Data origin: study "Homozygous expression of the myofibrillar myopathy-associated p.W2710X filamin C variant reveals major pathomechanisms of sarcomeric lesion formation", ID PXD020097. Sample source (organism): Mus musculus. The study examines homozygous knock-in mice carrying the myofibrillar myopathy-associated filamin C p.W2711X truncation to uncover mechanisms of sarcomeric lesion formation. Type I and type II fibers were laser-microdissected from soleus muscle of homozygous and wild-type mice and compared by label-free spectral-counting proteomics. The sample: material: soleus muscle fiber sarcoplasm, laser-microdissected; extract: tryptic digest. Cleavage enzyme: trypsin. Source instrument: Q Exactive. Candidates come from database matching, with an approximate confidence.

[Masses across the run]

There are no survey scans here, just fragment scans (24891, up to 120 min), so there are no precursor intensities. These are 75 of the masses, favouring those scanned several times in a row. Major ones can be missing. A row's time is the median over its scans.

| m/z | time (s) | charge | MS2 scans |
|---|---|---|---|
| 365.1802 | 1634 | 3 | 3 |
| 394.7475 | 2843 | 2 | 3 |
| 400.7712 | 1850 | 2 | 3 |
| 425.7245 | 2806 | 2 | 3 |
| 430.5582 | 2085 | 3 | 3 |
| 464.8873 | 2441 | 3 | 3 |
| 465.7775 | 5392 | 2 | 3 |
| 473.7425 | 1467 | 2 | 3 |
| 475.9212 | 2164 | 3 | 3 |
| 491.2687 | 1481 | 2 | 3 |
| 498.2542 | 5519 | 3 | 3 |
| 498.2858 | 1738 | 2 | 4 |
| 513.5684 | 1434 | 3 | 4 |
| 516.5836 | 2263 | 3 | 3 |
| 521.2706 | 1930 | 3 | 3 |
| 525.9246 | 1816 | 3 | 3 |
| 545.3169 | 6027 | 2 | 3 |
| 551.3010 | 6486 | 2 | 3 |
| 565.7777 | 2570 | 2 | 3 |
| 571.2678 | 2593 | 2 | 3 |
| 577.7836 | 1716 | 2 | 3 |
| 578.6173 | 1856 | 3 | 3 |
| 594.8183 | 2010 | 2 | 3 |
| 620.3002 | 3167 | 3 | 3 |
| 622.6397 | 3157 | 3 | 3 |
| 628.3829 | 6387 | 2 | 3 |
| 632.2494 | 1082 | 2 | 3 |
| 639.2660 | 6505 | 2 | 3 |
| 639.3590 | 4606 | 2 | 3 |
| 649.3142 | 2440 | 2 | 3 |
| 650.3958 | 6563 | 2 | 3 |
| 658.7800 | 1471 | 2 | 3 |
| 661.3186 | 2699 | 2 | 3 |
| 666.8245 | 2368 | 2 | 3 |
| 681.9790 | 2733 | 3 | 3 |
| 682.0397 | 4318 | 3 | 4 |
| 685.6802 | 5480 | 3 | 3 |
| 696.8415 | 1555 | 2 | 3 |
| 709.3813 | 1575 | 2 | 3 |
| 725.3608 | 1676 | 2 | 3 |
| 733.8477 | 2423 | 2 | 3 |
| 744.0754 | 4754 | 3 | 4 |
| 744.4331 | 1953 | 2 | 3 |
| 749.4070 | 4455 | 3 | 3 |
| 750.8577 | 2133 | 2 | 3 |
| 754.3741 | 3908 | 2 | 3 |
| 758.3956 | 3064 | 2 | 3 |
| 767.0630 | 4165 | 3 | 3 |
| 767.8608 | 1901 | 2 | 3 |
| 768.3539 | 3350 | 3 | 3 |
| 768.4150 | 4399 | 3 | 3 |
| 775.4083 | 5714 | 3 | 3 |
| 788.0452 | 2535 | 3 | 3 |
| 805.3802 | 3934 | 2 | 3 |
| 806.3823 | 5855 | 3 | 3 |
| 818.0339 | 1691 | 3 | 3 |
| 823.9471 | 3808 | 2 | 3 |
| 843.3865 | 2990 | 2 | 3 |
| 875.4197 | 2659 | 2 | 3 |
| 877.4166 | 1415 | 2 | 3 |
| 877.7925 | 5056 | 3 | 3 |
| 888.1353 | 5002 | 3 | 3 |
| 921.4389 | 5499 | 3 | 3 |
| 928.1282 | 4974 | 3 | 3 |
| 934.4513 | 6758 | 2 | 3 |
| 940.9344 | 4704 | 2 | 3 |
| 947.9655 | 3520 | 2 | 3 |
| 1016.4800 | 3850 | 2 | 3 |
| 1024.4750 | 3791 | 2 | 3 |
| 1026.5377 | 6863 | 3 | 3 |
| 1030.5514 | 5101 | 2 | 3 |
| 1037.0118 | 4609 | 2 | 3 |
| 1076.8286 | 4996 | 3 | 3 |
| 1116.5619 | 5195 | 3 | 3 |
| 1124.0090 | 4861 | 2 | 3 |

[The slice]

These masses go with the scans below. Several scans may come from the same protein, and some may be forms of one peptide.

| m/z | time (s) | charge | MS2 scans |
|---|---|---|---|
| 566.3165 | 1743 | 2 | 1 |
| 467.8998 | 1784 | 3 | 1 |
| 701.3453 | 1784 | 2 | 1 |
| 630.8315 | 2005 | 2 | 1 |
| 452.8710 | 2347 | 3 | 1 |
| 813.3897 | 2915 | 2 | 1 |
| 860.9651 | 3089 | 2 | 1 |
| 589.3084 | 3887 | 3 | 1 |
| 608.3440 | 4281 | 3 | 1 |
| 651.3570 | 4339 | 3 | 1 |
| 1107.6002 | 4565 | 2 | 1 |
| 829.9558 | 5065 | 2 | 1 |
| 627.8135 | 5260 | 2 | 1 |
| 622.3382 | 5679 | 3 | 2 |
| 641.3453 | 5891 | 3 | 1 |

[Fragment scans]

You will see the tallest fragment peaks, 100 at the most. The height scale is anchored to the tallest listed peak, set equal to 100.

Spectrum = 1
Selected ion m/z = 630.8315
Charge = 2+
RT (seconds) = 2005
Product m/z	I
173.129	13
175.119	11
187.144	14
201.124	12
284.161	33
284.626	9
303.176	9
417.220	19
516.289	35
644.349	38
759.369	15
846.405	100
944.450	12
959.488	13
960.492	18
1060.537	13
Interpretation: LSTLSDQVNQR (99%)
Source protein: Unconventional myosin-XVIIIa (Myo18a, Q9JMH9)
Marked peaks: {"y7": 846.405, "y5": 644.349, "y4": 516.289, "b3-H2O": 284.161, "y3": 417.220, "y6": 759.369, "y9": 1060.537, "y8": 959.488, "a2": 173.129, "b2": 201.124, "y1": 175.119, "y2": 303.176}

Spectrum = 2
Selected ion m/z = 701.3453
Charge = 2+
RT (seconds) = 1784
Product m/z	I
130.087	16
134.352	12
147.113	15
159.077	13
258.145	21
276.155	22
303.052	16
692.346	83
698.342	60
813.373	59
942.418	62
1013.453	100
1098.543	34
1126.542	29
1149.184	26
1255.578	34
Interpretation: RTPEVDDEALEK (99%)
Source protein: Beta-lactoglobulin (LGB, P02754, Bos taurus), a common contaminant
Marked peaks: {"b9": 1013.453, "parent-H2O^2": 692.346, "b8": 942.418, "b6": 698.342, "b7": 813.373, "a10": 1098.543, "b11": 1255.578, "b10": 1126.542, "y2": 276.155, "y2-H2O": 258.145, "y1-NH3": 130.087, "y1": 147.113}

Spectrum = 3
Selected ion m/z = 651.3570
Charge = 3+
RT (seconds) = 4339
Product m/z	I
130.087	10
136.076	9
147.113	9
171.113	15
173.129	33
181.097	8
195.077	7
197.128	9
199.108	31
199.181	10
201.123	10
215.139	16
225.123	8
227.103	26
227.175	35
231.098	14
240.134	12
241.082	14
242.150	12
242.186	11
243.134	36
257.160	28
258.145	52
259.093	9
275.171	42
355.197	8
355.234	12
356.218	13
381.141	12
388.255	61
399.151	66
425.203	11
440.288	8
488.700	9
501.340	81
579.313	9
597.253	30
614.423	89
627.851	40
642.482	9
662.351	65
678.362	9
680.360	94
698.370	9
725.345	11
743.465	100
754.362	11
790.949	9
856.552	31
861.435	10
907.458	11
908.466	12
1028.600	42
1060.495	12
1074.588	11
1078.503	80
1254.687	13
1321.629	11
Interpretation: EELKPTPEGDLEILLQK (99%)
Source protein: Beta-lactoglobulin (LGB, P02754, Bos taurus), a common contaminant
Marked peaks: {"y6": 743.465, "b6-H2O": 680.360, "y5": 614.423, "y4": 501.340, "b10-H2O": 1078.503, "int PEGD": 399.151, "y3": 388.255, "y2-NH3": 258.145, "y9": 1028.600, "y2": 275.171, "y11^2": 627.851, "int EL": 243.134, "int IL": 227.175, "y7": 856.552, "int PT": 199.108, "int PTPEGD": 597.253, "y2-H2O": 257.160, "int PE": 227.103, "int EL-CO": 215.139, "int PT-CO": 171.113, "a2": 231.098, "b2-H2O": 241.082, "y11": 1254.687, "int LEI": 356.218, "int LQ": 242.150, "int LLQ": 355.234, "int PTPE": 425.203, "int LK": 242.186, "int IL-CO": 199.181, "y1-NH3": 130.087, "y1": 147.113, "y14^2": 790.949, "b6": 698.370, "b2": 259.093, "int LKPT": 440.288, "int PT-H2O": 181.097, "int EL-H2O": 225.123}

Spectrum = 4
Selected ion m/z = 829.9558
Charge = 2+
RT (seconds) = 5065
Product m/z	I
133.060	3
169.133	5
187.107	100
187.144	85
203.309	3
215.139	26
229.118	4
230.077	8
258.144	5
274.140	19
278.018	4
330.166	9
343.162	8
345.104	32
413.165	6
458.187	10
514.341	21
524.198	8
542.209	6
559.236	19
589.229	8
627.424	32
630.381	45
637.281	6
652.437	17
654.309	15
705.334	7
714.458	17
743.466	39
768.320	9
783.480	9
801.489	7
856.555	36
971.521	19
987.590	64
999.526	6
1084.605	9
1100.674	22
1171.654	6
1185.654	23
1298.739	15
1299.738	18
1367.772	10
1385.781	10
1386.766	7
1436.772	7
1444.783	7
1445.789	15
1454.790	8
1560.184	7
Interpretation: TLDNDIMLIKLSSPV (99%)
Source protein: trypsin (Try10, Q792Z1)
Marked peaks: {"a2": 187.144, "y9": 987.590, "y6": 630.381, "y7": 743.466, "y8": 856.555, "int DND": 345.104, "b2": 215.139, "y10": 1100.674, "b5": 559.236, "b6-H2O": 654.309, "int LDND": 458.187, "b3": 330.166, "int LDN": 343.162, "int DN": 230.077, "b13": 1444.783, "b5-NH3": 542.209, "int LD": 229.118}

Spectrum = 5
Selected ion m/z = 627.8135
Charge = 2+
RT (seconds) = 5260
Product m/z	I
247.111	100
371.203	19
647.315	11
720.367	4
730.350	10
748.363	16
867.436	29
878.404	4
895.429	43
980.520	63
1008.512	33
Interpretation: RVDFETFLPM (99%)
Source protein: Myosin light chain 6B (Myl6b, Q8CI43)
Marked peaks: {"y2": 247.111, "a8": 980.520, "b7": 895.429, "b8": 1008.512, "a7": 867.436, "b3": 371.203, "b6": 748.363, "b5": 647.315, "b6-H2O": 730.350, "b7-NH3": 878.404, "a6": 720.367}

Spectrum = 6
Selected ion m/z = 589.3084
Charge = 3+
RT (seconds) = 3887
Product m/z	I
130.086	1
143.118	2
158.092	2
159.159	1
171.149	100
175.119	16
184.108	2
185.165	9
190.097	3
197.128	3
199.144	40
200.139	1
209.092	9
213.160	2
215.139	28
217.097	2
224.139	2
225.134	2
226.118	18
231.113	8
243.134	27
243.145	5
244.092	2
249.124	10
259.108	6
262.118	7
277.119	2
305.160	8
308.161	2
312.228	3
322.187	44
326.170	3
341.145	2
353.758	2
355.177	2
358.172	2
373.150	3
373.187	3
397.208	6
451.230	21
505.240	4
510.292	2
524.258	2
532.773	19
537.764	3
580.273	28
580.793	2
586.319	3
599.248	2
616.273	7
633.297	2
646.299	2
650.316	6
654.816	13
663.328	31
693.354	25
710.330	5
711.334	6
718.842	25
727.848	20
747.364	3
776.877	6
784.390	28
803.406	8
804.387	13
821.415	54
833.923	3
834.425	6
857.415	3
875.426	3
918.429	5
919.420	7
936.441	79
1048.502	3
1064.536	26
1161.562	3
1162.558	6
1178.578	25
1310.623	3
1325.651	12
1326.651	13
Interpretation: VVIEFNKDQLEEFR (99%)
Source protein: Myosin light chain 6B (Myl6b, Q8CI43)
Marked peaks: {"a2": 171.149, "y7": 936.441, "y6": 821.415, "y2": 322.187, "b2": 199.144, "y10^2": 663.328, "y12^2": 784.390, "y4": 580.273, "int IE-CO": 215.139, "int IE": 243.134, "y8": 1064.536, "y5": 693.354, "y11-H2O^2": 718.842, "y9": 1178.578, "y3": 451.230, "y11^2": 727.848, "y8^2": 532.773, "y3^2": 226.118, "y1": 175.119, "y10 13C": 1326.651, "y6-NH3": 804.387, "y10-NH3^2": 654.816, "y10": 1325.651, "int EF-CO": 249.124, "int VI-CO": 185.165, "y6-H2O": 803.406, "y2-NH3": 305.160, "int FN": 262.118, "y7-NH3": 919.420, "int EF-H2O": 259.108, "int NK": 243.145, "y7-H2O": 918.429, "int FNKD": 505.240, "y9-NH3": 1161.562, "b3": 312.228, "y13^2": 833.923, "y1-NH3": 158.092, "int DQ": 244.092, "y8-NH3^2": 524.258, "int NKD": 358.172, "y9-H2O^2": 580.793, "int EF": 277.119, "int VI": 213.160}

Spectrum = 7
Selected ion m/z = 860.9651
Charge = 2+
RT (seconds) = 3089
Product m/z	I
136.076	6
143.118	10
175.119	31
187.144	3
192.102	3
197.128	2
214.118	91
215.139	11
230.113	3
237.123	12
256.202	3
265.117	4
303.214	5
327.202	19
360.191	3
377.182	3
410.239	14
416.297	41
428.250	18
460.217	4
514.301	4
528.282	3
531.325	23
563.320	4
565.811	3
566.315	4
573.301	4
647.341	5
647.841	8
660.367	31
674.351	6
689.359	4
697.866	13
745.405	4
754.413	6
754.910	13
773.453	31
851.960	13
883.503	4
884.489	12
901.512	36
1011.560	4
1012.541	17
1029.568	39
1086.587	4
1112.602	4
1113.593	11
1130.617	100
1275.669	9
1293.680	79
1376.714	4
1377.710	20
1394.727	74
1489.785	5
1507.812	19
Interpretation: no reliable match

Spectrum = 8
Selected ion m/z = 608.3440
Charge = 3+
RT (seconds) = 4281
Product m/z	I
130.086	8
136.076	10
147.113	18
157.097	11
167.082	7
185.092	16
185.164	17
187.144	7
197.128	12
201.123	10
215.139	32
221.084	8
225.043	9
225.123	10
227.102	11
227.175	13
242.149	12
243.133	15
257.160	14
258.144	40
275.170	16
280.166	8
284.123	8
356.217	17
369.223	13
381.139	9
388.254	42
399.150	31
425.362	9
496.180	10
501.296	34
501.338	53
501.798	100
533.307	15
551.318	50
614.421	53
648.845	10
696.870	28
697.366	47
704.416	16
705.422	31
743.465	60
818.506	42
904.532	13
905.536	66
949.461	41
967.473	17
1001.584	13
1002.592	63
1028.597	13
Against scan 3, the neutral mass is about 129.04 Da lighter. Shared peaks include scan 3's y1, y2, y3, y4, y5, y6 and y9.
Interpretation: ELKPTPEGDLEILLQK (99%)
Source protein: Beta-lactoglobulin (LGB, P02754, Bos taurus), a common contaminant
Marked peaks: {"y6": 743.465, "y4": 501.338, "y5": 614.421, "b5-H2O": 551.318, "y3": 388.254, "b9-H2O": 949.461, "y2-NH3": 258.144, "a2": 215.139, "int PEGD": 399.150, "y1": 147.113, "int LEI": 356.217, "b9": 967.473, "y2": 275.170, "b2": 243.133, "y2-H2O": 257.160, "y9": 1028.597, "b2-H2O": 225.123, "y1-NH3": 130.086, "int PEG": 284.123}

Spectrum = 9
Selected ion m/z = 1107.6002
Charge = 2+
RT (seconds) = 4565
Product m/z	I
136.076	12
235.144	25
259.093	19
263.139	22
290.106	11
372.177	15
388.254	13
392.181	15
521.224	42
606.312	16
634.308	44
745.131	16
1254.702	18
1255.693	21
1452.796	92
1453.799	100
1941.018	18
Against scan 3, the neutral mass is about 262.14 Da heavier. Shared peaks include scan 3's y3 and y11. Moved by the same mass: that scan's b2 to 521.224 (b4 here).
Interpretation: YVEELKPTPEGDLEILLQK (90%)
Source protein: Beta-lactoglobulin (LGB, P02754, Bos taurus), a common contaminant
Marked peaks: {"y13 13C": 1453.799, "y13": 1452.796, "b5": 634.308, "b4": 521.224, "a2": 235.144, "b2": 263.139, "int EE": 259.093, "y11": 1254.702, "a5": 606.312, "b3": 392.181, "int EEL": 372.177, "y3": 388.254, "imm. Y": 136.076}

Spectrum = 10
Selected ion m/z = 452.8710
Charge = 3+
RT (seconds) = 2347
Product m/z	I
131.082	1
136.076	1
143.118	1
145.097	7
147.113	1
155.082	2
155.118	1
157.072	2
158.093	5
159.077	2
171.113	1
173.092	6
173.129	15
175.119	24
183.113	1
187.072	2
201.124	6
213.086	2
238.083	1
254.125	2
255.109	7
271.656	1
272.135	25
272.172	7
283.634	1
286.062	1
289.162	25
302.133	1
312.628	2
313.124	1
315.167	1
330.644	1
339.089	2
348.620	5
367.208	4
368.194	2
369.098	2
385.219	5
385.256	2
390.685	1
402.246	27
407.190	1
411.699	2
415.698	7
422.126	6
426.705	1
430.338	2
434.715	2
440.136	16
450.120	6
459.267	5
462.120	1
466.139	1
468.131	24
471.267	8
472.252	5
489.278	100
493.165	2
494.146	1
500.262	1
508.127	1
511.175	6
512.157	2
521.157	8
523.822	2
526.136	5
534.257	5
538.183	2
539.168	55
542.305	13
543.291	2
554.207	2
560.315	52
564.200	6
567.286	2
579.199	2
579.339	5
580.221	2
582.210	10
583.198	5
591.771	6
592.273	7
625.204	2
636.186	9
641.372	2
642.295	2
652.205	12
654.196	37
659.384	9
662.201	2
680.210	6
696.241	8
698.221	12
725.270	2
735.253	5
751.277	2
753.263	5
Interpretation: ATDAEADVASLNR + an aluminium ion in place of three protons (+23.958 Da) (site open) (90%)
Source protein: Tropomyosin alpha-1 chain (Tpm1, P58771) (or a close relative)
Marked peaks: {"y4": 489.278, "y5": 560.315, "y3": 402.246, "y2": 289.162, "y2-NH3": 272.135, "y1": 175.119, "int SL-CO": 173.129, "y5-H2O": 542.305, "b7": 698.221, "y6": 659.384, "y4-H2O": 471.267, "a2": 145.097, "int SL": 201.124, "b2": 173.092, "b7-H2O": 680.210, "b6": 583.198, "y1-NH3": 158.093, "y3-NH3": 385.219, "y4-NH3": 472.252, "int AD": 187.072, "int AS": 159.077, "b5": 512.157, "y5-NH3": 543.291, "b2-H2O": 155.082, "y6-H2O": 641.372, "int VA-CO": 143.118, "b5-H2O": 494.146, "int VA": 171.113, "int SLN": 315.167, "int SL-H2O": 183.113, "int AS-CO": 131.082, "y5-H2O^2": 271.656}

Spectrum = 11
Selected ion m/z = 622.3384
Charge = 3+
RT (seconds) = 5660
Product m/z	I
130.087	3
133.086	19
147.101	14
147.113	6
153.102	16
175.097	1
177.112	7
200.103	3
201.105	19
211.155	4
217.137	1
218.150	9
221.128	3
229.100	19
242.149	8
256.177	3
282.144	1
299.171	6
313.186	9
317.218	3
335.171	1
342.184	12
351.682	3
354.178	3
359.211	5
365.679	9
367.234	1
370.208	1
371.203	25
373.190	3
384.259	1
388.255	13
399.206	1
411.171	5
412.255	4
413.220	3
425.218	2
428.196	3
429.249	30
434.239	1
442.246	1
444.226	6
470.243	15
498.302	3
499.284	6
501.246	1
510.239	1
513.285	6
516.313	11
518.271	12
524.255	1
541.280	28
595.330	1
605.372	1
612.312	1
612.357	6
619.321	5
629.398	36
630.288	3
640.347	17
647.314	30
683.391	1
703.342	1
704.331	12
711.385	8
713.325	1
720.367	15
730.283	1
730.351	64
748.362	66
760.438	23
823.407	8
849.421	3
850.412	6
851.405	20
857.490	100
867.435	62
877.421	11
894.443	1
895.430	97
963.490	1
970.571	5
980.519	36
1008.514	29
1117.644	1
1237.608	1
Compared with scan 5, this peptide measures about 610.38 Da heavier. The peaks in common include that scan's b3, b5, b6, b7 and b8. Moved by the same mass: that scan's y2 to 857.490 (y8 here).
Interpretation: RVDFETFLPMLQAVAK (99%)
Source protein: Myosin light chain 6B (Myl6b, Q8CI43)
Marked peaks: {"y8": 857.490, "b7": 895.430, "b6": 748.362, "b6-H2O": 730.351, "a7": 867.435, "y6": 629.398, "a8": 980.519, "y8^2": 429.249, "b5": 647.314, "b8": 1008.514, "int PMLQA": 541.280, "b3": 371.203, "y7": 760.438, "int PM": 229.100, "int PM-CO": 201.105, "int PMLQAV": 640.347, "a6": 720.367, "int PMLQ": 470.243, "y4": 388.255, "b4": 518.271, "int LPM": 342.184, "b7-H2O": 877.421, "y5": 516.313, "int LQA": 313.186, "y2": 218.150, "b6-H2O^2": 365.679, "int LQ": 242.149, "int MLQA": 444.226, "y5-NH3": 499.284, "int QAV": 299.171, "y1": 147.113, "a5": 619.321, "y9": 970.571, "int LQAV": 412.255, "int QA": 200.103, "y3": 317.218, "y1-NH3": 130.087, "b5-NH3": 630.288, "b2": 256.177, "b3-NH3": 354.178, "int MLQ": 373.190, "y10": 1117.644, "b4-NH3": 501.246, "int QAVA": 370.208}

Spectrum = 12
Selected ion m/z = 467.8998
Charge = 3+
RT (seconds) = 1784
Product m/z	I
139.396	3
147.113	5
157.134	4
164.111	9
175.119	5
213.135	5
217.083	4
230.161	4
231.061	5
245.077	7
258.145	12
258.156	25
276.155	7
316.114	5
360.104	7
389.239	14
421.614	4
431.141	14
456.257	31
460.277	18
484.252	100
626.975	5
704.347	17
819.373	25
Interpretation: RTPEVDDEALEK (99%)
Source protein: Beta-lactoglobulin (LGB, P02754, Bos taurus), a common contaminant
Marked peaks: {"b4": 484.252, "a4": 456.257, "b2": 258.156, "y7": 819.373, "y4": 460.277, "y6": 704.347, "int DDEA": 431.141, "y3": 389.239, "y2-H2O": 258.145, "int DDE": 360.104, "int DE": 245.077, "y2": 276.155, "int DEA": 316.114, "y1": 147.113, "int DD": 231.061, "a2": 230.161, "int DE-CO": 217.083}

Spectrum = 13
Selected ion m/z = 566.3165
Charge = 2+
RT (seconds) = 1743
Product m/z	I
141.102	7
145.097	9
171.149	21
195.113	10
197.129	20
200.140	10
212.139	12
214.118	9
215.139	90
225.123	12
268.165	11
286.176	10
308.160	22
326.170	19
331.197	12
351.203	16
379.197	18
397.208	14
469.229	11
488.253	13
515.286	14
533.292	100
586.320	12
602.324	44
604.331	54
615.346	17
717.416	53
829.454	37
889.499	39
Interpretation: LTAELQDTKL (90%)
Source protein: Unconventional myosin-XVIIIa (Myo18a, Q9JMH9)
Marked peaks: {"b2": 215.139, "y5": 604.331, "y6": 717.416, "b2-H2O": 197.129, "b4-H2O": 397.208, "y5-H2O": 586.320, "b3-H2O": 268.165, "b3": 286.176}

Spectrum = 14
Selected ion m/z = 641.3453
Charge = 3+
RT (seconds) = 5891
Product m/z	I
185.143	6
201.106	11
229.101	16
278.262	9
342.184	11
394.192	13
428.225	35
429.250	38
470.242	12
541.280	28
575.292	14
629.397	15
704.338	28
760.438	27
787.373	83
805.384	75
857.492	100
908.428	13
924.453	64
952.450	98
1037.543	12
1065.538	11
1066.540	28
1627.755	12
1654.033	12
Compared with scan 11, the neutral mass is about 57.02 Da heavier. Recurring here: scan 11's y6, y7, y8 and y8^2. Shifted by that mass: scan 11's b3 to 428.225, b4 to 575.292, b5 to 704.338, b6 to 805.384, b7 to 952.450.
Interpretation: [+57.0215]-RVDFETFLPMLQAVAK (75%)
Source protein: Myosin light chain 6B (Myl6b, Q8CI43), if the peptide is right
Marked peaks: {"y8": 857.492, "b7": 952.450, "b6-H2O": 787.373, "b6": 805.384, "a7": 924.453, "y8^2": 429.250, "b3": 428.225, "int PMLQA": 541.280, "b5": 704.338, "y7": 760.438, "int PM": 229.101, "y6": 629.397, "b4": 575.292, "b6-H2O^2": 394.192, "int PMLQ": 470.242, "a8": 1037.543, "b8": 1065.538, "int LPM": 342.184, "int PM-CO": 201.106}

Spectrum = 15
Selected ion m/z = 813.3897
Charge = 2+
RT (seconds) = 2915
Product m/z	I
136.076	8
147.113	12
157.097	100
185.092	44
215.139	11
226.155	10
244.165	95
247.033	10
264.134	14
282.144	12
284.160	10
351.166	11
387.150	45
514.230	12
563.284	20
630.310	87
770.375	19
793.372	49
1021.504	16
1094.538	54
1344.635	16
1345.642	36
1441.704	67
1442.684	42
Interpretation: SPPSYSTLYPSSDPK (99%)
Source protein: Synaptopodin (Synpo, Q8CC35)
Marked peaks: {"a2": 157.097, "y2": 244.165, "y6": 630.310, "y10": 1094.538, "y7": 793.372, "int PSSD": 387.150, "b2": 185.092, "y12": 1344.635, "b3-H2O": 264.134, "b5-H2O": 514.230, "y1": 147.113, "b3": 282.144, "b4-H2O": 351.166, "int TL": 215.139, "y2-H2O": 226.155, "imm. Y": 136.076}

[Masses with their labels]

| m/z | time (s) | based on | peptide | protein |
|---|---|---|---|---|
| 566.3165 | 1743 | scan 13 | LTAELQDTKL | Myo18a |
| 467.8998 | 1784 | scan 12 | RTPEVDDEALEK | LGB of Bos taurus, a contaminant |
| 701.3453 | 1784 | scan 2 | RTPEVDDEALEK | LGB of Bos taurus, a contaminant |
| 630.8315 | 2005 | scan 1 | LSTLSDQVNQR | Myo18a |
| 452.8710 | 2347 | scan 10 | ATDAEADVASLNR with an aluminium ion in place of three protons (+23.958 Da) (unlocalised) | Tpm1 (or a close relative) |
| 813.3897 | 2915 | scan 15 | SPPSYSTLYPSSDPK | Synpo |
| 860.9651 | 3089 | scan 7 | no label | - |
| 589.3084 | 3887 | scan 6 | VVIEFNKDQLEEFR | Myl6b |
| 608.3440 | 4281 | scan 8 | ELKPTPEGDLEILLQK | LGB of Bos taurus, a contaminant |
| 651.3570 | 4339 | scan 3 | EELKPTPEGDLEILLQK | LGB of Bos taurus, a contaminant |
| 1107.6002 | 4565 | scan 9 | YVEELKPTPEGDLEILLQK | LGB of Bos taurus, a contaminant |
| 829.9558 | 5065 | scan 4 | TLDNDIMLIKLSSPV | Try10 |
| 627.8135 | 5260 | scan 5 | RVDFETFLPM | Myl6b |
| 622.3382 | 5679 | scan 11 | RVDFETFLPMLQAVAK | Myl6b |
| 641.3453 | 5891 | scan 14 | [+57.0215]-RVDFETFLPMLQAVAK (uncertain) | Myl6b, if the peptide is right |

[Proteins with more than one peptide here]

- Scans 1 and 13: 2 peptides of Unconventional myosin-XVIIIa (Myo18a, Q9JMH9). These scans cover residues 1431-1440 and 1632-1642 of its 2050 residues.
- Scans 2, 3, 8, 9 and 12: 4 peptides of Beta-lactoglobulin (LGB, P02754, Bos taurus), a common contaminant. These scans cover residues 58-76 and 140-151 of its 178 residues.
- Scans 5, 6 and 11: 3 peptides of Myosin light chain 6B (Myl6b, Q8CI43). These scans cover residues 56-69 and 120-135 of its 207 residues. Scan 14 may belong here too.